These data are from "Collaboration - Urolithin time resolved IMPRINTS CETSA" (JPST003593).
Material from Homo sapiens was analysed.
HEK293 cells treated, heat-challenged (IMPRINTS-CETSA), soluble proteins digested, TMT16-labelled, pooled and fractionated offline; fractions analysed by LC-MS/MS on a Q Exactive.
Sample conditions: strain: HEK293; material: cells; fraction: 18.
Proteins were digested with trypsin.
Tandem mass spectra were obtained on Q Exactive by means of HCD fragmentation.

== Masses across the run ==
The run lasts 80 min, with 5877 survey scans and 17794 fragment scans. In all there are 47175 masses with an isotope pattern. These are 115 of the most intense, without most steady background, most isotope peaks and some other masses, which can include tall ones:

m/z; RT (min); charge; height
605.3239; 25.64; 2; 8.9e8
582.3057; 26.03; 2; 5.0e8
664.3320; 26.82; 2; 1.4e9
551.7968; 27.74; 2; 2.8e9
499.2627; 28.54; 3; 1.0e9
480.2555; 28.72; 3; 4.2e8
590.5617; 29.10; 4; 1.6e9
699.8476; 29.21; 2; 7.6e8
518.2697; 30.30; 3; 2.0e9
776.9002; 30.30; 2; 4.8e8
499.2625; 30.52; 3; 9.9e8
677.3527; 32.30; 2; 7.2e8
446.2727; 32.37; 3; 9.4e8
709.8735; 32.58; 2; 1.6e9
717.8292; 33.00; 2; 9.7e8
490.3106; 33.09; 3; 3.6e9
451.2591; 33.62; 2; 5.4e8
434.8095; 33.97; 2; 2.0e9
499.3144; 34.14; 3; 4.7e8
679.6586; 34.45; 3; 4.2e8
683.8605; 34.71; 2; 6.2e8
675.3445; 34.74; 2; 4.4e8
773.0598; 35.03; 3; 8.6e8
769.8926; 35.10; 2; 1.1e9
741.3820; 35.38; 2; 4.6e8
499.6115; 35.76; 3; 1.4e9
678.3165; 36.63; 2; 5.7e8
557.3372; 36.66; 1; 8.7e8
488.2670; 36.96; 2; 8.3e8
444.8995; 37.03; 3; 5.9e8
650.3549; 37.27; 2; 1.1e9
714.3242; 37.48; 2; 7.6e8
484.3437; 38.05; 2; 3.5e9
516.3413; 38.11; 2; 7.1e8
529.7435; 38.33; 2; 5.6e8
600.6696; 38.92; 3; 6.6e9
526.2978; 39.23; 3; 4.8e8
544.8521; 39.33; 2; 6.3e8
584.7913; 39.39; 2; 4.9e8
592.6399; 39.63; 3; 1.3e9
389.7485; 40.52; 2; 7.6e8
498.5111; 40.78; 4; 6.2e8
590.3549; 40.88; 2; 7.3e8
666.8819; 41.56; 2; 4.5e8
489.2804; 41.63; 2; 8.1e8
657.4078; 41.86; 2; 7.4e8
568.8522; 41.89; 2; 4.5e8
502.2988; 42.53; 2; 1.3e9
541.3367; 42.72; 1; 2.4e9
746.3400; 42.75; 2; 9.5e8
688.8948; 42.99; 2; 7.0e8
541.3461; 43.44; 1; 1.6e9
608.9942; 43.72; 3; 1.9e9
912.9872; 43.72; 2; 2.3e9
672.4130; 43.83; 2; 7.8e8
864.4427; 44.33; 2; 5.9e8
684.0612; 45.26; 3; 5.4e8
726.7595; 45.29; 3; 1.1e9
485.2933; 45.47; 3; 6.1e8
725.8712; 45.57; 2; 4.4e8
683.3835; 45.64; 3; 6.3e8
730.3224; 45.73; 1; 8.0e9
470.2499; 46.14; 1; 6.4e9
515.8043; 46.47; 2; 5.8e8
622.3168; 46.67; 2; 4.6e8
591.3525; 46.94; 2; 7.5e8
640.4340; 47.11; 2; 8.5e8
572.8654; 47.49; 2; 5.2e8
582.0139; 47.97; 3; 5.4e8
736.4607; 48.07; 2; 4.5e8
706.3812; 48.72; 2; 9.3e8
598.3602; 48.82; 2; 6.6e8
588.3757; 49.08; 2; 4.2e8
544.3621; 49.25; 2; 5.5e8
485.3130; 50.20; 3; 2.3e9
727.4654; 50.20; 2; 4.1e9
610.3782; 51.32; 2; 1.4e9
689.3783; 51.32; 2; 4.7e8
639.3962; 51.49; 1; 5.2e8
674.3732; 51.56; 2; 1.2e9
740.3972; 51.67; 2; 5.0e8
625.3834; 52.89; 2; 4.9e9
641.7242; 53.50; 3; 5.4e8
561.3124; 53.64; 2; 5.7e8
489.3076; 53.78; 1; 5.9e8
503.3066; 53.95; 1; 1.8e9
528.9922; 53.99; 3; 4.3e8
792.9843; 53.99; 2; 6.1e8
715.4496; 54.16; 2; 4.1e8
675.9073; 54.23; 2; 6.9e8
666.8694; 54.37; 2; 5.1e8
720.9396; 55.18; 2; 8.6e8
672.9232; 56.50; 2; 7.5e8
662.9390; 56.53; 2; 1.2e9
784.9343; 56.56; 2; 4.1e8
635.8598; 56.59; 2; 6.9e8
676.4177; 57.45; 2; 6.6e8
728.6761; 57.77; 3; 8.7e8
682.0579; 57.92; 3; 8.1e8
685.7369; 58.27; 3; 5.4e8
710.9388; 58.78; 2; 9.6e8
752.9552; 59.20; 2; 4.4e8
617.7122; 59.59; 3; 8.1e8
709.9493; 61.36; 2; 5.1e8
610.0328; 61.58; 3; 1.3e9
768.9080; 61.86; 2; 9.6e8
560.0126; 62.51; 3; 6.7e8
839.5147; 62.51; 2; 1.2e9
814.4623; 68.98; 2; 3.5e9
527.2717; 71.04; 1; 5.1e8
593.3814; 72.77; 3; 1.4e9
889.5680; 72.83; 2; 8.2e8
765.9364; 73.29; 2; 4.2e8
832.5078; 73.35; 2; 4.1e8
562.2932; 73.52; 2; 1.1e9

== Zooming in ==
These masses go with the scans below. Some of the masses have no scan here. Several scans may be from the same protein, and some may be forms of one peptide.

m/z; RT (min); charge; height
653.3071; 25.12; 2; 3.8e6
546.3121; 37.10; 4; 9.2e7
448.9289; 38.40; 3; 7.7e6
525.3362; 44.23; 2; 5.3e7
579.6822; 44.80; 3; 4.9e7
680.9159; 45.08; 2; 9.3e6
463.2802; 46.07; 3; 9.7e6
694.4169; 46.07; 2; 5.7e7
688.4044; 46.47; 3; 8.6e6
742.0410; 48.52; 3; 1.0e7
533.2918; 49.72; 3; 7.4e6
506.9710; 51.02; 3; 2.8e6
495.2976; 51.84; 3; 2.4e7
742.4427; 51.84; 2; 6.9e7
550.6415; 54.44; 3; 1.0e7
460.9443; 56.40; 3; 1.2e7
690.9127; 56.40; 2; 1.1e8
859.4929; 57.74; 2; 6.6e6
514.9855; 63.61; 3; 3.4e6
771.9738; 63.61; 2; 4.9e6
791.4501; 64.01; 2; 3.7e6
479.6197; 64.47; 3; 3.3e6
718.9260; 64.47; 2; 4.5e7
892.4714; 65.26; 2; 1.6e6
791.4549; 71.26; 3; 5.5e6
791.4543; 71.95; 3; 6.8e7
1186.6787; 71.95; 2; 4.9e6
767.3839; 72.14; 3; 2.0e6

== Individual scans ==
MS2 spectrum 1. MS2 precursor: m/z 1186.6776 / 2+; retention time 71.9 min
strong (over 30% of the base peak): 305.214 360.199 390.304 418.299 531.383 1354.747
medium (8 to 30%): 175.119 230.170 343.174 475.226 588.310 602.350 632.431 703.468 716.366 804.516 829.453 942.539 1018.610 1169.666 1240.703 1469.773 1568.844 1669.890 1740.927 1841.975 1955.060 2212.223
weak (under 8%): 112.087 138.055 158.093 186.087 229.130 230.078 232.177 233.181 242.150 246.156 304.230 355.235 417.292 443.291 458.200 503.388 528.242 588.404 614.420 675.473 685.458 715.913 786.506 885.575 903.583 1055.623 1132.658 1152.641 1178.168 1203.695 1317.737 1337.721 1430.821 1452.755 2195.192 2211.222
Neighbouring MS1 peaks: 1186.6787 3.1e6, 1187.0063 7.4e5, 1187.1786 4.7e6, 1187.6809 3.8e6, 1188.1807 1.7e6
Assignments: 175.119 -> y1 +R, 246.156 -> y2 +A, 360.199 -> y3 +N, 475.226 -> y4 +D, 588.310 -> y5 +I, 716.366 -> y6 +Q, 829.453 -> y7 +L, 942.539 -> y8 +L, 1055.623 -> y9 +I, 1169.666 -> y10 +N, 1240.703 -> y11 +A, 1354.747 -> y12 +N, 1469.773 -> y13 +D, 1568.844 -> y14 +V, 1669.890 -> y15 +T, 1740.927 -> y16 +A, 1841.975 -> y17 +T, 1955.060 -> y18 +L, 418.299 -> b1 +(tmtpro)-I, 531.383 -> b2 +L, 632.431 -> b3 +T, 703.468 -> b4 +A, 804.516 -> b5 +T, 903.583 -> b6 +V, 1018.610 -> b7 +D, 1132.658 -> b8 +N, 1203.695 -> b9 +A, 1317.737 -> b10 +N, 1430.821 -> b11 +I, 158.093 -> y1-NH3, 229.130 -> y2-NH3, 343.174 -> y3-NH3, 458.200 -> y4-NH3, 1152.641 -> y10-NH3, 1337.721 -> y12-NH3, 1452.755 -> y13-NH3, 614.420 -> b3-H2O, 685.458 -> b4-H2O, 786.506 -> b5-H2O, 885.575 -> b6-H2O, 390.304 -> a1, 503.388 -> a2, 675.473 -> a4, 1178.168 -> parent-NH3²⁺, 186.087 -> internal NA, 230.078 -> internal DN, 242.150 -> internal LQ, 355.235 -> internal LLQ, 112.087 -> Imm-R-NH3, 305.214 -> whole tag
Best hit: (tmtpro)-ILTATVDNANILLQIDNAR
Confidence: confident, 99%
From: Keratin, type I cytoskeletal 17 (KRT17, Q04695) (or a close relative), a common contaminant

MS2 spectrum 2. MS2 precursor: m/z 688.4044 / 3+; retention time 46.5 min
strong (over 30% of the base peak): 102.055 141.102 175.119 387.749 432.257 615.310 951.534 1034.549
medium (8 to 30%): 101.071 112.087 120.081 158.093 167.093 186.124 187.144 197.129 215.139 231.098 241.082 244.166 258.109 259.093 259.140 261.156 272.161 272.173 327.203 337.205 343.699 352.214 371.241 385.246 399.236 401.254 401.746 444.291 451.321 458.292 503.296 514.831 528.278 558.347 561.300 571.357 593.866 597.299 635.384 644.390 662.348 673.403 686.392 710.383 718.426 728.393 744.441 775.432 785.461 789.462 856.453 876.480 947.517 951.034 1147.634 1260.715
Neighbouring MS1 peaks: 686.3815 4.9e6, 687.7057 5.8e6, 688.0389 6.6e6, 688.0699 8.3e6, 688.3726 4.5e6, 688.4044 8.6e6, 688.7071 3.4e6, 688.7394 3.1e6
Assignments: 175.119 -> y1 +R, 432.257 -> y4 +GVT, 561.300 -> y5 +E, 662.348 -> y6 +T, 775.432 -> y7 +L, 876.480 -> y8 +T, 947.517 -> y9 +A, 1034.549 -> y10 +S, 1147.634 -> y11 +L, 1260.715 -> y12 +L, 352.214 -> b3²⁺ +(tmtpro)-RQN, 401.746 -> b4²⁺ +V, 458.292 -> b5²⁺ +L, 514.831 -> b6²⁺ +L, 558.347 -> b7²⁺ +S, 593.866 -> b8²⁺ +A, 644.390 -> b9²⁺ +T, 158.093 -> y1-NH3, 259.140 -> y2-NH3, 686.392 -> b3-NH3, 343.699 -> b3-NH3²⁺, 785.461 -> b4-NH3, 635.384 -> b9-H2O²⁺, 272.161 -> internal LSA, 327.203 -> internal NVL, 385.246 -> internal LLSA, 101.071 -> Imm-Q, 102.055 -> Imm-E, 112.087 -> Imm-R-NH3
Best hit: (tmtpro)-RQNVLLSATLTEGVTR selected as M+1
Confidence: confident, 99%
From: ATP-dependent DNA helicase DDX31 (DDX31, Q9H8H2)

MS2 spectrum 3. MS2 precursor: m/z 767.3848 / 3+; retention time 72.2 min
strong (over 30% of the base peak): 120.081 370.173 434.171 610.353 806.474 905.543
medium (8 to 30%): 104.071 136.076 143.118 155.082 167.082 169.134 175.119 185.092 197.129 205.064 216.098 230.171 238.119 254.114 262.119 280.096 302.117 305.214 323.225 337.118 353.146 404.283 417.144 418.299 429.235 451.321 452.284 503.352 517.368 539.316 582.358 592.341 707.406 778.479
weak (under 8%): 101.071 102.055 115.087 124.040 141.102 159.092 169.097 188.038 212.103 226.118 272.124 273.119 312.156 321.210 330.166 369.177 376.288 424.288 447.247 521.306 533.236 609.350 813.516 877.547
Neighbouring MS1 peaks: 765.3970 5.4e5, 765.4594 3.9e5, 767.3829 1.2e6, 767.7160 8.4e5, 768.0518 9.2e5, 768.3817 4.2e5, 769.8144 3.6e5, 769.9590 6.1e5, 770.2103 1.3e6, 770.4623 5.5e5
Assignments: 280.096 -> y2 +M(ox)N, 337.118 -> y3 +G, 434.171 -> y4 +P, 452.284 -> b1 +(tmtpro)-F, 539.316 -> b2 +S, 610.353 -> b3 +A, 707.406 -> b4 +P, 806.474 -> b5 +V, 905.543 -> b6 +V, 216.098 -> y2-CH4SO, 273.119 -> y3-CH4SO, 370.173 -> y4-CH4SO, 417.144 -> y4-NH3, 521.306 -> b2-H2O, 592.341 -> b3-H2O, 424.288 -> a1, 582.358 -> a3, 778.479 -> a5, 877.547 -> a6, 141.102 -> internal AP-CO, 155.082 -> internal GP, 167.082 -> internal PS-H2O, 169.097 -> internal AP, 169.134 -> internal PV-CO, 185.092 -> internal PS, 197.129 -> internal PV, 205.064 -> internal GM(ox), 212.103 -> internal GGP, 226.118 -> internal GPA, 254.114 -> internal PSS-H2O, 262.119 -> internal FN, 272.124 -> internal PSS, 302.117 -> internal PGM(ox), 533.236 -> internal PSSFN, 120.081 -> Imm-F, 305.214 -> whole tag
Best hit: (tmtpro)-FSAPVVPSSFNFGGPAPGM(ox)N
Confidence: fairly confident, 90%
From: Importin-7 (IPO7, O95373)

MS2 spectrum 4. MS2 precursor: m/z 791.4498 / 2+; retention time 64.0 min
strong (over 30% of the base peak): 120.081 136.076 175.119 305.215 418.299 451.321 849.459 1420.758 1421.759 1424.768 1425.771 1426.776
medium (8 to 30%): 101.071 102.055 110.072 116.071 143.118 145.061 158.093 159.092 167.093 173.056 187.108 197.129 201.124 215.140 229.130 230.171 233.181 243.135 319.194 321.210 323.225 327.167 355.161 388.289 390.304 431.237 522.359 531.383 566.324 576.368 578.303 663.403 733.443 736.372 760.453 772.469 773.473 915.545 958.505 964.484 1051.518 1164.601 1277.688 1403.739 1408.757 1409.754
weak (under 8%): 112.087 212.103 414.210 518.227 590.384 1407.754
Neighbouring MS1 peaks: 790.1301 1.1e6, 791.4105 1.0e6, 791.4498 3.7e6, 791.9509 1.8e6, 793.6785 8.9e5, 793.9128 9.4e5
Assignments: 175.119 -> y1 +R, 431.237 -> y5, 578.303 -> y6 +F, 736.372 -> y8 +SA, 849.459 -> y9 +L, 964.484 -> y10 +D, 1051.518 -> y11 +S, 1164.601 -> y12 +L, 418.299 -> b1 +(tmtpro)-L, 531.383 -> b2 +L, 733.443 -> b4 +SD, 158.093 -> y1-NH3, 229.130 -> y2-NH3, 414.210 -> y5-NH3, 915.545 -> b6-H2O, 390.304 -> a1, 112.087 -> Imm-R-NH3, 120.081 -> Imm-F, 305.215 -> whole tag
Best hit: (tmtpro)-LLSDLSAFGGAAR
Confidence: confident, 99%
From: BLOC-2 complex member HPS6 (HPS6, Q86YV9)

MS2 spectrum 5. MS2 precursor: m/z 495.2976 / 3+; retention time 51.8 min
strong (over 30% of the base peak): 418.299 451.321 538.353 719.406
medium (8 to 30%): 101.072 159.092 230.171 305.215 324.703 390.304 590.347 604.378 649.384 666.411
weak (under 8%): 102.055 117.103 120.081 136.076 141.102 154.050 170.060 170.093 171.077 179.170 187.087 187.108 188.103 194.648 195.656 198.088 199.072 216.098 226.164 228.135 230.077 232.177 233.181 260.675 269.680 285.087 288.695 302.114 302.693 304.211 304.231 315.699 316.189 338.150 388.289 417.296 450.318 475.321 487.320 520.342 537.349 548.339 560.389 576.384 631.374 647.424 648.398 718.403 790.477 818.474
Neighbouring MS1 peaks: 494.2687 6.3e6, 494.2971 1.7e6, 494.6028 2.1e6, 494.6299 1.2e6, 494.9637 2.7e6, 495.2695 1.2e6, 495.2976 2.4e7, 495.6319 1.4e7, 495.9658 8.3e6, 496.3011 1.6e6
Assignments: 451.321 -> y1 +K(tmtpro), 226.164 -> y1²⁺, 538.353 -> y2 +S, 269.680 -> y2²⁺, 666.411 -> y3 +Q, 418.299 -> b1 +(tmtpro)-L, 604.378 -> b2 +W, 719.406 -> b3 +D, 818.474 -> b4 +V, 520.342 -> y2-H2O, 260.675 -> y2-H2O²⁺, 648.398 -> y3-H2O, 649.384 -> y3-NH3, 324.703 -> y3-H2O²⁺, 390.304 -> a1, 576.384 -> a2, 790.477 -> a4, 188.103 -> internal QS-CO, 198.088 -> internal QS-H2O, 216.098 -> internal QS, 228.135 -> internal VQ, 302.114 -> internal WD, 101.072 -> Imm-Q, 159.092 -> Imm-W, 305.215 -> whole tag
Best hit: (tmtpro)-LWDVQSK(tmtpro)
Confidence: confident, 99%
From: WD repeat-containing protein 18 (WDR18, Q9BV38)

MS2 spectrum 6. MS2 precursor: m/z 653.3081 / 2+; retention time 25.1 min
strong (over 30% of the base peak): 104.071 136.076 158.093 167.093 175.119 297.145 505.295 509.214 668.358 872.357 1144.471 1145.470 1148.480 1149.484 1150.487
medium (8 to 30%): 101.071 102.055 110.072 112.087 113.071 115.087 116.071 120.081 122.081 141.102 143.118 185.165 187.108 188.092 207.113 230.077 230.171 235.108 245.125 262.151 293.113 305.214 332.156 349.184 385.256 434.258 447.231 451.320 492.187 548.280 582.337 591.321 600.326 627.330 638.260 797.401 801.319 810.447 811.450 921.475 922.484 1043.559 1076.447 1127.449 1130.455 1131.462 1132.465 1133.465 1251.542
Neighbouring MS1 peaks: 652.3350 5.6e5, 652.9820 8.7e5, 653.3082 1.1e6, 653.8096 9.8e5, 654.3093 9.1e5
Assignments: 175.119 -> y1 +R, 262.151 -> y2 +S, 349.184 -> y3 +S, 509.214 -> y4 +C(cam), 638.260 -> y5 +E, 801.319 -> y6 +Y, 872.357 -> y7 +A, 434.258 -> b1 +(tmtpro)-E, 505.295 -> b2 +A, 668.358 -> b3 +Y, 797.401 -> b4 +E, 158.093 -> y1-NH3, 245.125 -> y2-NH3, 332.156 -> y3-NH3, 492.187 -> y4-NH3, 102.055 -> Imm-E, 112.087 -> Imm-R-NH3, 136.076 -> Imm-Y, 305.214 -> whole tag
Best hit: (tmtpro)-EAYEC(cam)SSR
Confidence: confident, 99%
From: Zinc finger CCCH domain-containing protein 7B (ZC3H7B, Q9UGR2)

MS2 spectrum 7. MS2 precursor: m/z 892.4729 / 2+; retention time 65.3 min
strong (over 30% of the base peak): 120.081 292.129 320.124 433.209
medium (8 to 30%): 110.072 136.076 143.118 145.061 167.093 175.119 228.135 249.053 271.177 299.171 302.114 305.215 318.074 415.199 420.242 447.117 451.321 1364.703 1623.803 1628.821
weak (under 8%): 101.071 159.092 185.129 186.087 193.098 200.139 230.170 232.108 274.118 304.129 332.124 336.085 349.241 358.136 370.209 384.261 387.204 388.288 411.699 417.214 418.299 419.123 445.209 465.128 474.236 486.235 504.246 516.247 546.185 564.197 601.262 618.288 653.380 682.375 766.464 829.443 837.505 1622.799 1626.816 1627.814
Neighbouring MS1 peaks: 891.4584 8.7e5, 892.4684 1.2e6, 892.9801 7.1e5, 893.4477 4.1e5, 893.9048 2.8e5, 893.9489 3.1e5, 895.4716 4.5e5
Assignments: 175.119 -> y1 +R, 1364.703 -> y11, 420.242 -> b1 +(tmtpro)-D, 682.375 -> b3 +YV, 829.443 -> b4 +F, 120.081 -> Imm-F, 136.076 -> Imm-Y, 305.215 -> whole tag
Best hit: (tmtpro)-DYVFYLAVGNYR
Confidence: fairly confident, 90%
From: Mitochondrial fission 1 protein (FIS1, Q9Y3D6)

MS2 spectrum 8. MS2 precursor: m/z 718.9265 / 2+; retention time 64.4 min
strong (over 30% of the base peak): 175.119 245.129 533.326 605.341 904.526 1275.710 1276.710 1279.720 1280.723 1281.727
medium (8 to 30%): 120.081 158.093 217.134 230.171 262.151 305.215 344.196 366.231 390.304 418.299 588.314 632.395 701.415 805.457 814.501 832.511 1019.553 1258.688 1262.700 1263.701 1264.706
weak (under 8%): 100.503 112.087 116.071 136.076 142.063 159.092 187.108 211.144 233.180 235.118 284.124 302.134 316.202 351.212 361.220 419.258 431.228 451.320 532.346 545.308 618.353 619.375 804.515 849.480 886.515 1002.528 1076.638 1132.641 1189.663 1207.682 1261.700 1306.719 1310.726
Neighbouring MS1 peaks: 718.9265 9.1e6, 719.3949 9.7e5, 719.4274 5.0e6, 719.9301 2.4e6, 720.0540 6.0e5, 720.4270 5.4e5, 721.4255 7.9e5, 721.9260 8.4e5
Assignments: 175.119 -> y1 +R, 262.151 -> y2 +S, 361.220 -> y3 +V, 605.341 -> y5 +PF, 805.457 -> y7 +SL, 904.526 -> y8 +V, 1019.553 -> y9 +D, 418.299 -> b1 +(tmtpro)-L, 533.326 -> b2 +D, 632.395 -> b3 +V, 832.511 -> b5 +SL, 1076.638 -> b7 +PF, 158.093 -> y1-NH3, 344.196 -> y3-NH3, 588.314 -> y5-NH3, 886.515 -> y8-H2O, 1002.528 -> y9-NH3, 701.415 -> b4-H2O, 814.501 -> b5-H2O, 390.304 -> a1, 804.515 -> a5, 187.108 -> internal VS, 211.144 -> internal LP, 217.134 -> internal PF-CO, 245.129 -> internal PF, 284.124 -> internal DVS-H2O, 302.134 -> internal DVS, 431.228 -> internal PFVS, 112.087 -> Imm-R-NH3, 120.081 -> Imm-F, 305.215 -> whole tag
Best hit: (tmtpro)-LDVSLPFVSR
Confidence: confident, 99%
From: Mediator of DNA damage checkpoint protein 1 (MDC1, Q14676)

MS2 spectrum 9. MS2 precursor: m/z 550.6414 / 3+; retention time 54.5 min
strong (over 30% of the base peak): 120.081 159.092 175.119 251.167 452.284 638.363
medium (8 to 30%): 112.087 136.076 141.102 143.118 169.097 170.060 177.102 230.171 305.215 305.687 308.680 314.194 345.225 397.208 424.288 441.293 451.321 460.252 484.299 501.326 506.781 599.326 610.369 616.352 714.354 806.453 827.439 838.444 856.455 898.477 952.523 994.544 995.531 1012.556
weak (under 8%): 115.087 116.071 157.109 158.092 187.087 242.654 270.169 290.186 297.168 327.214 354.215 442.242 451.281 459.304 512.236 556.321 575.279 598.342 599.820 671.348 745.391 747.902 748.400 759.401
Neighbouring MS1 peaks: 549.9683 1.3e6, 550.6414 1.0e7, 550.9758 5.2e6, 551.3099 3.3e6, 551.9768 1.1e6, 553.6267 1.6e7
Assignments: 175.119 -> y1 +R, 501.326 -> y4 +GLR, 251.167 -> y4²⁺, 616.352 -> y5 +D, 308.680 -> y5²⁺, 1012.556 -> y9, 506.781 -> y9²⁺, 599.820 -> y10²⁺ +W, 452.284 -> b1 +(tmtpro)-F, 638.363 -> b2 +W, 806.453 -> b4 +PA, 157.109 -> y1-H2O, 158.092 -> y1-NH3, 314.194 -> y2-NH3, 484.299 -> y4-NH3, 242.654 -> y4-NH3²⁺, 598.342 -> y5-H2O, 599.326 -> y5-NH3, 714.354 -> y6-NH3, 827.439 -> y7-NH3, 898.477 -> y8-NH3, 994.544 -> y9-H2O, 995.531 -> y9-NH3, 424.288 -> a1, 610.369 -> a2, 141.102 -> internal PA-CO, 169.097 -> internal PA, 327.214 -> internal GLR, 397.208 -> internal PAID, 442.242 -> internal DGLR, 512.236 -> internal PAIDD, 112.087 -> Imm-R-NH3, 120.081 -> Imm-F, 159.092 -> Imm-W, 305.215 -> whole tag
Best hit: (tmtpro)-FWPAIDDGLRR
Confidence: confident, 99%
From: 5'-3' exonuclease PLD3 (PLD3, Q8IV08)

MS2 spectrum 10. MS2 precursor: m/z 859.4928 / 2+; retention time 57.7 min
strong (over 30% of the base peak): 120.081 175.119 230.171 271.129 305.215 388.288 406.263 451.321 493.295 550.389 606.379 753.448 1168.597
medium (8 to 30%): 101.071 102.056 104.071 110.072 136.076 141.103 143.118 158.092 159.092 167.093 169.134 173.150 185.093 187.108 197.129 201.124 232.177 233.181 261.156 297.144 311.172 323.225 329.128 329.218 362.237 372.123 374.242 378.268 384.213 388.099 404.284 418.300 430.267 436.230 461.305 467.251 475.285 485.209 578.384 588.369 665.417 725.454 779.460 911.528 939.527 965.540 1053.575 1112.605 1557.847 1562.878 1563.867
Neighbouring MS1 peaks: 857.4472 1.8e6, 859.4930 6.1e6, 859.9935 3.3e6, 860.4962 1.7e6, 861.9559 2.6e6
Assignments: 451.321 -> y1 +K(tmtpro), 550.389 -> y2 +V, 665.417 -> y3 +D, 779.460 -> y4 +N, 965.540 -> y5 +W, 1112.605 -> y6 +F, 406.263 -> b1 +(tmtpro)-T, 493.295 -> b2 +S, 606.379 -> b3 +I, 753.448 -> b4 +F, 939.527 -> b5 +W, 1053.575 -> b6 +N, 1168.597 -> b7 +D, 475.285 -> b2-H2O, 588.369 -> b3-H2O, 378.268 -> a1, 578.384 -> a3, 725.454 -> a4, 911.528 -> a5, 201.124 -> internal SI, 120.081 -> Imm-F, 159.092 -> Imm-W, 305.215 -> whole tag
Best hit: (tmtpro)-TSIFWNDVK(tmtpro)
Confidence: confident, 99%
From: Eukaryotic translation initiation factor 3 subunit B (EIF3B, P55884)

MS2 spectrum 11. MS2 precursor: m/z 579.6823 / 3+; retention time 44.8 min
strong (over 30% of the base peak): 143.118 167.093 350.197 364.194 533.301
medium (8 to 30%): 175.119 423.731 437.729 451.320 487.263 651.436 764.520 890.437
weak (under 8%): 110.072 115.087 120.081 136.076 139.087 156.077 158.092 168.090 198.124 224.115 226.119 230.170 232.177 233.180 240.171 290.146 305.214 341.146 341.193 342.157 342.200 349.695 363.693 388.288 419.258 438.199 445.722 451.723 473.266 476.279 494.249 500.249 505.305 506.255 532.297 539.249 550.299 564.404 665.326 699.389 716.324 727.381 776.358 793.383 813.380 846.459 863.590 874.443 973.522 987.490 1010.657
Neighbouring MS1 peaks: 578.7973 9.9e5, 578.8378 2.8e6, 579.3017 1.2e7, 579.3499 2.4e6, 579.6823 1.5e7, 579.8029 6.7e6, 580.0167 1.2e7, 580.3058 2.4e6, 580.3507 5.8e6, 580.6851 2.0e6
Assignments: 451.320 -> y1 +K(tmtpro), 564.404 -> y2 +I, 651.436 -> y3 +S, 764.520 -> y4 +I, 863.590 -> y5 +V, 1010.657 -> y6 +F, 419.258 -> b1 +(tmtpro)-N, 476.279 -> b2 +G, 533.301 -> b3 +G, 727.381 -> b4 +H(cam), 364.194 -> b4²⁺, 874.443 -> b5 +F, 437.729 -> b5²⁺, 973.522 -> b6 +V, 487.263 -> b6²⁺, 505.305 -> a3, 699.389 -> a4, 846.459 -> a5, 342.157 -> internal H(cam)F, 110.072 -> Imm-H, 120.081 -> Imm-F, 305.214 -> whole tag
Best hit: (tmtpro)-NGGH(cam)FVISIK(tmtpro)
Confidence: fairly confident, 90%
From: rRNA 2'-O-methyltransferase fibrillarin (FBL, P22087)

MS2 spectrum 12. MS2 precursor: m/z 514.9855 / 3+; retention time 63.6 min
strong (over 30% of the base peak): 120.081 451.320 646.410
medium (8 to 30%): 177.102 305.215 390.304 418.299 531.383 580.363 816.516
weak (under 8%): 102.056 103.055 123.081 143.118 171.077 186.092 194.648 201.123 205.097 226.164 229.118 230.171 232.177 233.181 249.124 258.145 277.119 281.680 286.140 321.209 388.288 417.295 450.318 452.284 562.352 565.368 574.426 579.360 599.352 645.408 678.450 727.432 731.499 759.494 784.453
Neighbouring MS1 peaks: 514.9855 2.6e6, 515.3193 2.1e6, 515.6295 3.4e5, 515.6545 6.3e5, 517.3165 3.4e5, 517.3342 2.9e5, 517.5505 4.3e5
Assignments: 451.320 -> y1 +K(tmtpro), 226.164 -> y1²⁺, 580.363 -> y2 +E, 727.432 -> y3 +F, 784.453 -> y4 +G, 418.299 -> b1 +(tmtpro)-I, 531.383 -> b2 +L, 646.410 -> b3 +D, 759.494 -> b4 +L, 816.516 -> b5 +G, 562.352 -> y2-H2O, 281.680 -> y2-H2O²⁺, 390.304 -> a1, 731.499 -> a4, 177.102 -> internal GF-CO, 201.123 -> internal LD-CO, 205.097 -> internal GF, 229.118 -> internal LD, 249.124 -> internal FE-CO, 277.119 -> internal FE, 286.140 -> internal DLG, 102.056 -> Imm-E, 120.081 -> Imm-F, 305.215 -> whole tag
Best hit: (tmtpro)-ILDLGFEK(tmtpro)
Confidence: confident, 99%
From: ATP-dependent DNA helicase DDX31 (DDX31, Q9H8H2)

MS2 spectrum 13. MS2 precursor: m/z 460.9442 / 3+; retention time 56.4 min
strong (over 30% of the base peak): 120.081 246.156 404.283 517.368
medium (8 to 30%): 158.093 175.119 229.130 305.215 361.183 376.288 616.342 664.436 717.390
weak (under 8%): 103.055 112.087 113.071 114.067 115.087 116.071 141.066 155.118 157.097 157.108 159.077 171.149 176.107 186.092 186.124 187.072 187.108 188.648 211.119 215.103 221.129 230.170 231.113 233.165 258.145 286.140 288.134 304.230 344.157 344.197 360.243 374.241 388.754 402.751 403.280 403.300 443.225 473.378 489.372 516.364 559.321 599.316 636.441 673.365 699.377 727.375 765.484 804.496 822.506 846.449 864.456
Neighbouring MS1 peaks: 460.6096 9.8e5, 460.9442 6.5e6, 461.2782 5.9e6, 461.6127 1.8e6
Assignments: 175.119 -> y1 +R, 246.156 -> y2 +A, 361.183 -> y3 +D, 559.321 -> y5 +VV, 616.342 -> y6 +G, 717.390 -> y7 +T, 864.456 -> y8 +F, 404.283 -> b1 +(tmtpro)-V, 517.368 -> b2 +L, 664.436 -> b3 +F, 765.484 -> b4 +T, 822.506 -> b5 +G, 157.108 -> y1-H2O, 158.093 -> y1-NH3, 229.130 -> y2-NH3, 344.157 -> y3-NH3, 443.225 -> y4-NH3, 599.316 -> y6-NH3, 699.377 -> y7-H2O, 846.449 -> y8-H2O, 804.496 -> b5-H2O, 376.288 -> a1, 489.372 -> a2, 636.441 -> a3, 141.066 -> internal TG-H2O, 157.097 -> internal GV, 159.077 -> internal TG, 187.072 -> internal DA, 187.108 -> internal VD-CO, 215.103 -> internal VD, 258.145 -> internal TGV, 286.140 -> internal VDA, 112.087 -> Imm-R-NH3, 120.081 -> Imm-F, 305.215 -> whole tag
Best hit: (tmtpro)-VLFTGVVDAR
Confidence: confident, 99%
From: Mediator of DNA damage checkpoint protein 1 (MDC1, Q14676)

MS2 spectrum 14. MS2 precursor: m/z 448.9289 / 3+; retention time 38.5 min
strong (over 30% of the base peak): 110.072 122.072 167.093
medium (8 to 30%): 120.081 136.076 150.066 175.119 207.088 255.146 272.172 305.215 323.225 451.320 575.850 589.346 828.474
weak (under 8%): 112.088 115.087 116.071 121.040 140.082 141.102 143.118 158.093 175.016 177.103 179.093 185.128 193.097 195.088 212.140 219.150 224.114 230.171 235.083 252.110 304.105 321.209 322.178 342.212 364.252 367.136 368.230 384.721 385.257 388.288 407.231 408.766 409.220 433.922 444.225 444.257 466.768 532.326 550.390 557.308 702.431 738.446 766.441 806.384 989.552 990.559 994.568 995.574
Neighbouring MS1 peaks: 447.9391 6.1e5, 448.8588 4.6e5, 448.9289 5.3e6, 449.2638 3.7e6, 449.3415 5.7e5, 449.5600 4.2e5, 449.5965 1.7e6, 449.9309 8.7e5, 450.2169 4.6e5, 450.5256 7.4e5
Assignments: 175.119 -> y1 +R, 272.172 -> y2 +P, 385.257 -> y3 +L, 532.326 -> y4 +F, 589.346 -> y5 +G, 702.431 -> y6 +L, 322.178 -> b3²⁺ +(tmtpro)-H(cam)GS, 407.231 -> b5²⁺ +LG, 158.093 -> y1-NH3, 255.146 -> y2-NH3, 368.230 -> y3-NH3, 828.474 -> y8-H2O, 110.072 -> Imm-H, 112.088 -> Imm-R-NH3, 120.081 -> Imm-F, 305.215 -> whole tag
Best hit: (tmtpro)-H(cam)GSLGFLPR
Confidence: leaning, 75%
From: Large ribosomal subunit protein uL3 (RPL3, P39023), if the peptide is right

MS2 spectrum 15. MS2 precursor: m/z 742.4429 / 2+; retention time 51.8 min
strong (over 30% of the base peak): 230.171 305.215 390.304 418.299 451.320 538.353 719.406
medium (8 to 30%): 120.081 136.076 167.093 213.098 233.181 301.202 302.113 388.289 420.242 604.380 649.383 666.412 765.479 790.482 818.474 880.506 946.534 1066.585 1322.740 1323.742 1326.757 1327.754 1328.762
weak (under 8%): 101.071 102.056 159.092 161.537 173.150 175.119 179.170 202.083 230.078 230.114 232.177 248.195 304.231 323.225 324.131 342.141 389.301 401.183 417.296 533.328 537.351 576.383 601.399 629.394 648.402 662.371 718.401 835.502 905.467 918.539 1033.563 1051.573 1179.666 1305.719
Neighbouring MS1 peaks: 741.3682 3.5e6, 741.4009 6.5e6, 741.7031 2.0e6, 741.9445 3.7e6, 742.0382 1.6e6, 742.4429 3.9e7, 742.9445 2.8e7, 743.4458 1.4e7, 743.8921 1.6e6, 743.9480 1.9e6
Same neutral mass as scan 5, in a different charge state and at about the same time. Shared peaks include scan 5's b1, b2, b3, b4, y1, y2 and y3.
Assignments: 451.320 -> y1 +K(tmtpro), 538.353 -> y2 +S, 666.412 -> y3 +Q, 765.479 -> y4 +V, 880.506 -> y5 +D, 1066.585 -> y6 +W, 418.299 -> b1 +(tmtpro)-L, 604.380 -> b2 +W, 719.406 -> b3 +D, 818.474 -> b4 +V, 946.534 -> b5 +Q, 1033.563 -> b6 +S, 648.402 -> y3-H2O, 649.383 -> y3-NH3, 390.304 -> a1, 576.383 -> a2, 790.482 -> a4, 918.539 -> a5, 302.113 -> internal WD, 401.183 -> internal WDV, 101.071 -> Imm-Q, 159.092 -> Imm-W, 305.215 -> whole tag
Best hit: (tmtpro)-LWDVQSK(tmtpro)
Confidence: confident, 99%
From: WD repeat-containing protein 18 (WDR18, Q9BV38)

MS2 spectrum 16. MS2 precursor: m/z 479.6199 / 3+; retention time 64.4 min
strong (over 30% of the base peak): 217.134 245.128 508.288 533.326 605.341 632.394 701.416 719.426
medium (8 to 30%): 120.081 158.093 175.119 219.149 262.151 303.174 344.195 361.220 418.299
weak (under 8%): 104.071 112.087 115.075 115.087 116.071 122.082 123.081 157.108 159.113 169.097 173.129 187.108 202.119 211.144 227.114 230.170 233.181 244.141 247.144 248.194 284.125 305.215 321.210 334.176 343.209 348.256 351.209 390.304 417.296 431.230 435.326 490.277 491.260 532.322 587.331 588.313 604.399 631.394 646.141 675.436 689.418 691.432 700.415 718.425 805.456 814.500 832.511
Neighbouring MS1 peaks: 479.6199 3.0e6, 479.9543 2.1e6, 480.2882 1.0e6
Same neutral mass as scan 8, at another charge and at about the same time. The peaks in common include that scan's b2, b3, b5, y1, y2, y3, y5 and y7.
Assignments: 175.119 -> y1 +R, 262.151 -> y2 +S, 361.220 -> y3 +V, 508.288 -> y4 +F, 605.341 -> y5 +P, 303.174 -> y5²⁺, 718.425 -> y6 +L, 805.456 -> y7 +S, 418.299 -> b1 +(tmtpro)-L, 533.326 -> b2 +D, 632.394 -> b3 +V, 719.426 -> b4 +S, 832.511 -> b5 +L, 157.108 -> y1-H2O, 158.093 -> y1-NH3, 244.141 -> y2-H2O, 343.209 -> y3-H2O, 344.195 -> y3-NH3, 490.277 -> y4-H2O, 491.260 -> y4-NH3, 587.331 -> y5-H2O, 588.313 -> y5-NH3, 700.415 -> y6-H2O, 701.416 -> b4-H2O, 814.500 -> b5-H2O, 390.304 -> a1, 604.399 -> a3, 691.432 -> a4, 159.113 -> internal VS-CO, 169.097 -> internal VS-H2O, 187.108 -> internal VS, 211.144 -> internal LP, 217.134 -> internal PF-CO, 219.149 -> internal FV-CO, 245.128 -> internal PF, 247.144 -> internal FV, 334.176 -> internal FVS, 431.230 -> internal PFVS, 112.087 -> Imm-R-NH3, 120.081 -> Imm-F, 305.215 -> whole tag
Best hit: (tmtpro)-LDVSLPFVSR
Confidence: confident, 99%
From: Mediator of DNA damage checkpoint protein 1 (MDC1, Q14676)

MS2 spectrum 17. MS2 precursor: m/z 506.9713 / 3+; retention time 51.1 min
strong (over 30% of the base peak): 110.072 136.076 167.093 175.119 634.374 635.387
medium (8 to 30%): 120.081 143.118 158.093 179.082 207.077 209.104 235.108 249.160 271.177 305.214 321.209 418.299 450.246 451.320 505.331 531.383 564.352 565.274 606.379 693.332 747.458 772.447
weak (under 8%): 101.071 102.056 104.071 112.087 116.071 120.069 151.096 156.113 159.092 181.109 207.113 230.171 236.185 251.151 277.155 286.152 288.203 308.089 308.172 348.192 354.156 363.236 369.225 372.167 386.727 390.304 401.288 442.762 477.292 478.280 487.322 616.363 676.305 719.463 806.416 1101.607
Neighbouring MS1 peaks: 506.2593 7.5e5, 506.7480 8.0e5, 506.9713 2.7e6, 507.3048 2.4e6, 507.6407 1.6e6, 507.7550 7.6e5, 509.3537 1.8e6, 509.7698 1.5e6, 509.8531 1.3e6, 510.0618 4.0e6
Assignments: 175.119 -> y1 +R, 288.203 -> y2 +L, 401.288 -> y3 +I, 564.352 -> y4 +Y, 635.387 -> y5 +A, 772.447 -> y6 +H, 386.727 -> y6²⁺, 1101.607 -> y9 +SEL, 418.299 -> b1 +(tmtpro)-L, 505.331 -> b2 +S, 634.374 -> b3 +E, 747.458 -> b4 +L, 442.762 -> b5²⁺ +H, 478.280 -> b6²⁺ +A, 158.093 -> y1-NH3, 271.177 -> y2-NH3, 487.322 -> b2-H2O, 390.304 -> a1, 606.379 -> a3, 719.463 -> a4, 181.109 -> internal HA-CO, 207.113 -> internal AY-CO, 209.104 -> internal HA, 235.108 -> internal AY, 249.160 -> internal YI-CO, 251.151 -> internal LH, 277.155 -> internal YI, 348.192 -> internal AYI, 372.167 -> internal HAY, 102.056 -> Imm-E, 110.072 -> Imm-H, 112.087 -> Imm-R-NH3, 136.076 -> Imm-Y, 305.214 -> whole tag
Best hit: (tmtpro)-LSELHAYILR
Confidence: confident, 99%
From: Hemoglobin subunit zeta (HBZ, P02008) (or a close relative)

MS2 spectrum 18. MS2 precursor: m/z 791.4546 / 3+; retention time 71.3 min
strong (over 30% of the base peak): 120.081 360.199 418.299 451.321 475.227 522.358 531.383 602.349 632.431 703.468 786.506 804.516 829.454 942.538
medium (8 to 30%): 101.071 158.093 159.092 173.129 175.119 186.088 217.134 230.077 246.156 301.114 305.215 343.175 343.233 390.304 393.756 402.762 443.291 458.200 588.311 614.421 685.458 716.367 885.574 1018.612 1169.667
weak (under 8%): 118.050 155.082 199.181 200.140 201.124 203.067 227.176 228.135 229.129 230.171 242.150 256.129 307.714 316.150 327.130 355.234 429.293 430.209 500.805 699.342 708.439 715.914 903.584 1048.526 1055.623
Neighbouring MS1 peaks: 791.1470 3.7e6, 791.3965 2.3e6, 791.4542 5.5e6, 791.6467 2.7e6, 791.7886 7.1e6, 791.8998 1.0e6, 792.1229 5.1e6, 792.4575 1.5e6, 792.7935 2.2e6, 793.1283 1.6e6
Same neutral mass as scan 1, at another charge. The peaks in common include that scan's y3, y4, y5, y6, y7, y8, y9 and y10.
Assignments: 175.119 -> y1 +R, 246.156 -> y2 +A, 360.199 -> y3 +N, 475.227 -> y4 +D, 588.311 -> y5 +I, 716.367 -> y6 +Q, 829.454 -> y7 +L, 942.538 -> y8 +L, 1055.623 -> y9 +I, 1169.667 -> y10 +N, 418.299 -> b1 +(tmtpro)-I, 531.383 -> b2 +L, 632.431 -> b3 +T, 703.468 -> b4 +A, 804.516 -> b5 +T, 903.584 -> b6 +V, 1018.612 -> b7 +D, 158.093 -> y1-NH3, 229.129 -> y2-NH3, 343.175 -> y3-NH3, 458.200 -> y4-NH3, 699.342 -> y6-NH3, 614.421 -> b3-H2O, 685.458 -> b4-H2O, 786.506 -> b5-H2O, 885.574 -> b6-H2O, 390.304 -> a1, 173.129 -> internal TV-CO, 186.088 -> internal NA, 199.181 -> internal IL-CO, 200.140 -> internal NI-CO, 201.124 -> internal TV, 227.176 -> internal IL, 228.135 -> internal NI, 230.077 -> internal DN, 242.150 -> internal LQ, 301.114 -> internal DNA, 316.150 -> internal TVD, 355.234 -> internal LLQ, 101.071 -> Imm-Q, 305.215 -> whole tag
Best hit: (tmtpro)-ILTATVDNANILLQIDNAR
Confidence: confident, 99%
From: Keratin, type I cytoskeletal 17 (KRT17, Q04695) (or a close relative), a common contaminant

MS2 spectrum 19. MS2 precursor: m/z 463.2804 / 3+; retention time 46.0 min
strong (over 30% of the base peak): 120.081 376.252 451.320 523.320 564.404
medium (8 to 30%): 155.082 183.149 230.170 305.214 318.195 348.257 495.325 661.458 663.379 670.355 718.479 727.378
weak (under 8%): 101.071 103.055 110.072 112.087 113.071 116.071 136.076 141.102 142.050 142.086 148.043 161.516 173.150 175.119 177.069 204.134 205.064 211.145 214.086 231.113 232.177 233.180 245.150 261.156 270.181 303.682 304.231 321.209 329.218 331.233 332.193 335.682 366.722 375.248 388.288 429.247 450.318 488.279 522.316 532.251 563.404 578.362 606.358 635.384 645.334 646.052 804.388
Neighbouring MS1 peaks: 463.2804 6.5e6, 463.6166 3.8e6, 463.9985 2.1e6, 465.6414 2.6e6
Assignments: 451.320 -> y1 +K(tmtpro), 564.404 -> y2 +L, 661.458 -> y3 +P, 331.233 -> y3²⁺, 718.479 -> y4 +G, 376.252 -> b1 +(tmtpro)-A, 523.320 -> b2 +F, 670.355 -> b3 +M(ox), 727.378 -> b4 +G, 606.358 -> b3-CH4SO, 663.379 -> b4-CH4SO, 348.257 -> a1, 495.325 -> a2, 155.082 -> internal GP, 177.069 -> internal M(ox)G-CO, 183.149 -> internal PL-CO, 205.064 -> internal M(ox)G, 211.145 -> internal PL, 120.081 -> Imm-F, 305.214 -> whole tag
Best hit: (tmtpro)-AFM(ox)GPLK(tmtpro)
Confidence: confident, 99%
From: Large ribosomal subunit protein uL3 (RPL3, P39023)

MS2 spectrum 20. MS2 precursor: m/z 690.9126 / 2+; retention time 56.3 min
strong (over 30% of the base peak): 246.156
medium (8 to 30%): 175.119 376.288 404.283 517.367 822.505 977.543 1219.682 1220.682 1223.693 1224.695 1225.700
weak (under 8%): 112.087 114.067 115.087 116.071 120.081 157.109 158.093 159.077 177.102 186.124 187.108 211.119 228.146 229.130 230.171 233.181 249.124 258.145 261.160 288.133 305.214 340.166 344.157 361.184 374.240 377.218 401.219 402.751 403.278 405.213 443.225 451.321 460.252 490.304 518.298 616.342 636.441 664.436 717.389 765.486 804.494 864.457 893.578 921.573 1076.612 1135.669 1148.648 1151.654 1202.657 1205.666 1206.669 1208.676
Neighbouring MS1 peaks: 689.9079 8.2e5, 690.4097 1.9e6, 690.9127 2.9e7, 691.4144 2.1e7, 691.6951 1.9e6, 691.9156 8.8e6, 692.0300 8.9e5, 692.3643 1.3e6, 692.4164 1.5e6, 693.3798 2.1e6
The same neutral mass as scan 13, at another charge and at about the same time. The peaks in common include scan 13's b4, b5, y1, y2, y3, y6, y7 and y8.
Assignments: 175.119 -> y1 +R, 246.156 -> y2 +A, 361.184 -> y3 +D, 460.252 -> y4 +V, 616.342 -> y6 +GV, 717.389 -> y7 +T, 864.457 -> y8 +F, 977.543 -> y9 +L, 404.283 -> b1 +(tmtpro)-V, 517.367 -> b2 +L, 664.436 -> b3 +F, 765.486 -> b4 +T, 822.505 -> b5 +G, 921.573 -> b6 +V, 1135.669 -> b8 +VD, 157.109 -> y1-H2O, 158.093 -> y1-NH3, 228.146 -> y2-H2O, 229.130 -> y2-NH3, 344.157 -> y3-NH3, 443.225 -> y4-NH3, 804.494 -> b5-H2O, 376.288 -> a1, 636.441 -> a3, 893.578 -> a6, 159.077 -> internal TG, 249.124 -> internal FT, 258.145 -> internal TGV, 261.160 -> internal LF, 405.213 -> internal FTGV, 112.087 -> Imm-R-NH3, 120.081 -> Imm-F, 305.214 -> whole tag
Best hit: (tmtpro)-VLFTGVVDAR
Confidence: confident, 99%
From: Mediator of DNA damage checkpoint protein 1 (MDC1, Q14676)

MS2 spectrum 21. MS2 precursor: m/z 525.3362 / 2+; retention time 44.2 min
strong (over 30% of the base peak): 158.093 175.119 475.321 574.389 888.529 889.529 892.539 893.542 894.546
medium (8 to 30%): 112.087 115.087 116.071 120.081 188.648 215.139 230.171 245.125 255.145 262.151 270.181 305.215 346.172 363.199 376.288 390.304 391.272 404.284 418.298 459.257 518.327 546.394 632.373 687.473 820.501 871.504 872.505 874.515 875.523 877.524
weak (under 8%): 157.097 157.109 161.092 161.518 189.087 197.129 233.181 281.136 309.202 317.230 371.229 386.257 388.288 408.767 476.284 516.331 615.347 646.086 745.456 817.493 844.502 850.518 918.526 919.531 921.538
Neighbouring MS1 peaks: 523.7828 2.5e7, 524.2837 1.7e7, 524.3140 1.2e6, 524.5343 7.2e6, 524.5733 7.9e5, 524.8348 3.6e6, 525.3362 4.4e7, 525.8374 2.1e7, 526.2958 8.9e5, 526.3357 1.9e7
Assignments: 175.119 -> y1 +R, 262.151 -> y2 +S, 363.199 -> y3 +T, 476.284 -> y4 +L, 632.373 -> y6 +GV, 418.298 -> b1 +(tmtpro)-L, 475.321 -> b2 +G, 574.389 -> b3 +V, 687.473 -> b4 +L, 157.109 -> y1-H2O, 158.093 -> y1-NH3, 245.125 -> y2-NH3, 346.172 -> y3-NH3, 459.257 -> y4-NH3, 615.347 -> y6-NH3, 390.304 -> a1, 546.394 -> a3, 516.331 -> parent-H2O²⁺, 270.181 -> internal GVL, 371.229 -> internal GVLT, 112.087 -> Imm-R-NH3, 305.215 -> whole tag
Best hit: (tmtpro)-LGVLTSR
Confidence: confident, 99%
From: DDB1- and CUL4-associated factor 13 (DCAF13, Q9NV06)

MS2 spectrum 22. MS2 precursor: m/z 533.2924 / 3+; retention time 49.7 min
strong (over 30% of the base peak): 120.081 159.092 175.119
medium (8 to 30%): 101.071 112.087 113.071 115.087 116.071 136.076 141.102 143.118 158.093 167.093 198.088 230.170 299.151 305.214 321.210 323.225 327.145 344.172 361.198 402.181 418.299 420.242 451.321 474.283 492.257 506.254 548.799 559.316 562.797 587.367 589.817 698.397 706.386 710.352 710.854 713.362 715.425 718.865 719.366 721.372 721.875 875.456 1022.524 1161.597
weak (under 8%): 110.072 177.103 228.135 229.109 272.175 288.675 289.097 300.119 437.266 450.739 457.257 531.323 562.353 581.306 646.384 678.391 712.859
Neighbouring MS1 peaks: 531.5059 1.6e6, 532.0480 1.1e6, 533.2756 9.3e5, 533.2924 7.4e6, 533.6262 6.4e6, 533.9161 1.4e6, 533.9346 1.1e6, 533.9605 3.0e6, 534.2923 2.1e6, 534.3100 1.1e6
Assignments: 175.119 -> y1 +R, 361.198 -> y2 +W, 474.283 -> y3 +L, 587.367 -> y4 +L, 715.425 -> y5 +Q, 875.456 -> y6 +C(cam), 1022.524 -> y7 +F, 589.817 -> y8²⁺ +R, 420.242 -> b1 +(tmtpro)-D, 288.675 -> b2²⁺ +R, 506.254 -> b5²⁺ +FC(cam)Q, 562.797 -> b6²⁺ +L, 158.093 -> y1-NH3, 344.172 -> y2-NH3, 457.257 -> y3-NH3, 698.397 -> y5-NH3, 1161.597 -> y8-NH3, 581.306 -> y8-NH3²⁺, 559.316 -> b2-NH3, 706.386 -> b3-NH3, 289.097 -> internal C(cam)Q, 402.181 -> internal C(cam)QL, 101.071 -> Imm-Q, 112.087 -> Imm-R-NH3, 120.081 -> Imm-F, 159.092 -> Imm-W, 305.214 -> whole tag
Best hit: (tmtpro)-DRFC(cam)QLLWR
Confidence: confident, 99%
From: Eukaryotic translation initiation factor 3 subunit B (EIF3B, P55884)

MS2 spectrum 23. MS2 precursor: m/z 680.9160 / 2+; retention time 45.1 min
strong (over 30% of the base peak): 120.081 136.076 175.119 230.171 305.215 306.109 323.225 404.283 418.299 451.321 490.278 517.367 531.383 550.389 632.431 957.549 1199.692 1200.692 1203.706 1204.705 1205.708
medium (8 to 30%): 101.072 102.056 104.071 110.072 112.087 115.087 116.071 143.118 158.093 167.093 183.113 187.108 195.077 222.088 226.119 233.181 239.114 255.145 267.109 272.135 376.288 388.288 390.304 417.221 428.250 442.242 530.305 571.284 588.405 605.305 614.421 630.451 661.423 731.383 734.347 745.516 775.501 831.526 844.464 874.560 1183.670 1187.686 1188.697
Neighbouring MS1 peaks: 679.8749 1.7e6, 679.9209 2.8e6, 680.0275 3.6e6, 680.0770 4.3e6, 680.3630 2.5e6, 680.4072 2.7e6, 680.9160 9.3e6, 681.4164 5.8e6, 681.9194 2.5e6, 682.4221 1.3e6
Assignments: 175.119 -> y1 +R, 417.221 -> y3 +QN, 530.305 -> y4 +I, 731.383 -> y6 +SN, 844.464 -> y7 +L, 957.549 -> y8 +I, 404.283 -> b1 +(tmtpro)-V, 517.367 -> b2 +I, 630.451 -> b3 +L, 831.526 -> b5 +SN, 158.093 -> y1-NH3, 272.135 -> y2-NH3, 376.288 -> a1, 428.250 -> internal ILSN, 101.072 -> Imm-Q, 112.087 -> Imm-R-NH3, 305.215 -> whole tag
Best hit: (tmtpro)-VILSNIQNR
Confidence: confident, 99%
From: Tetratricopeptide repeat protein 7B (TTC7B, Q86TV6)

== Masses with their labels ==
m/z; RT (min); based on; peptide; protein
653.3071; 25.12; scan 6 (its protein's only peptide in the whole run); (tmtpro)-EAYEC(cam)SSR; ZC3H7B (rests on one peptide)
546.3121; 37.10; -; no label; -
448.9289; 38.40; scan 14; (tmtpro)-H(cam)GSLGFLPR (uncertain); RPL3, if the peptide is right
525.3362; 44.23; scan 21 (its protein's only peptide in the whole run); (tmtpro)-LGVLTSR; DCAF13 (rests on one peptide)
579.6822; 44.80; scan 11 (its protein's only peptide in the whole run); (tmtpro)-NGGH(cam)FVISIK(tmtpro); FBL (rests on one peptide)
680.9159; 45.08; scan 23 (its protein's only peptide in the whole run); (tmtpro)-VILSNIQNR; TTC7B (rests on one peptide)
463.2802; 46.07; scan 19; (tmtpro)-AFM(ox)GPLK(tmtpro); RPL3
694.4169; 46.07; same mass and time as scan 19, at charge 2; (tmtpro)-AFM(ox)GPLK(tmtpro); RPL3
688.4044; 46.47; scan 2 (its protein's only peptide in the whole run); (tmtpro)-RQNVLLSATLTEGVTR selected as M+1; DDX31 (rests on one peptide)
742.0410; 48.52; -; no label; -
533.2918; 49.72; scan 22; (tmtpro)-DRFC(cam)QLLWR; EIF3B
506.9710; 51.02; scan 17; (tmtpro)-LSELHAYILR; HBZ (or a close relative)
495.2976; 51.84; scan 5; (tmtpro)-LWDVQSK(tmtpro); WDR18
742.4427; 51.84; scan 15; (tmtpro)-LWDVQSK(tmtpro); WDR18
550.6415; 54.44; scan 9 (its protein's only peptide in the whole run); (tmtpro)-FWPAIDDGLRR; PLD3 (rests on one peptide)
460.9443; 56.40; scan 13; (tmtpro)-VLFTGVVDAR; MDC1
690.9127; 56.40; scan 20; (tmtpro)-VLFTGVVDAR; MDC1
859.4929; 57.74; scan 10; (tmtpro)-TSIFWNDVK(tmtpro); EIF3B
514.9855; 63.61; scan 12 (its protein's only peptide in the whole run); (tmtpro)-ILDLGFEK(tmtpro); DDX31 (rests on one peptide)
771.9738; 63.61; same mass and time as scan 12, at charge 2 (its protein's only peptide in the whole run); (tmtpro)-ILDLGFEK(tmtpro); DDX31 (rests on one peptide)
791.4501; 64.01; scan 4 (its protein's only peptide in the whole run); (tmtpro)-LLSDLSAFGGAAR; HPS6 (rests on one peptide)
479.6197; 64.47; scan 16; (tmtpro)-LDVSLPFVSR; MDC1
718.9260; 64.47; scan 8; (tmtpro)-LDVSLPFVSR; MDC1
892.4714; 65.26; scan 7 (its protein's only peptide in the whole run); (tmtpro)-DYVFYLAVGNYR; FIS1 (rests on one peptide)
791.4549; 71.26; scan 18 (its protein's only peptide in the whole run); (tmtpro)-ILTATVDNANILLQIDNAR; KRT17 (or a close relative), a contaminant (rests on one peptide)
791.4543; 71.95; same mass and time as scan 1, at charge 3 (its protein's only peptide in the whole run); (tmtpro)-ILTATVDNANILLQIDNAR; KRT17 (or a close relative), a contaminant (rests on one peptide)
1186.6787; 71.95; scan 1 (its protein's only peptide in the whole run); (tmtpro)-ILTATVDNANILLQIDNAR; KRT17 (or a close relative), a contaminant (rests on one peptide)
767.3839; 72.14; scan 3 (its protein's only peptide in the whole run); (tmtpro)-FSAPVVPSSFNFGGPAPGM(ox)N; IPO7 (rests on one peptide)

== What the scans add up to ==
- Scans 2 and 12: 2 peptides of ATP-dependent DNA helicase DDX31 (DDX31, Q9H8H2). These scans cover residues 393-400 and 416-431 of its 851 residues.
- Scans 8, 13, 16 and 20: 2 peptides of Mediator of DNA damage checkpoint protein 1 (MDC1, Q14676). These scans cover residues 133-142 and 1895-1904 of its 2089 residues.
- Scans 10 and 22: 2 peptides of Eukaryotic translation initiation factor 3 subunit B (EIF3B, P55884). These scans cover residues 316-324 and 697-705 of its 814 residues.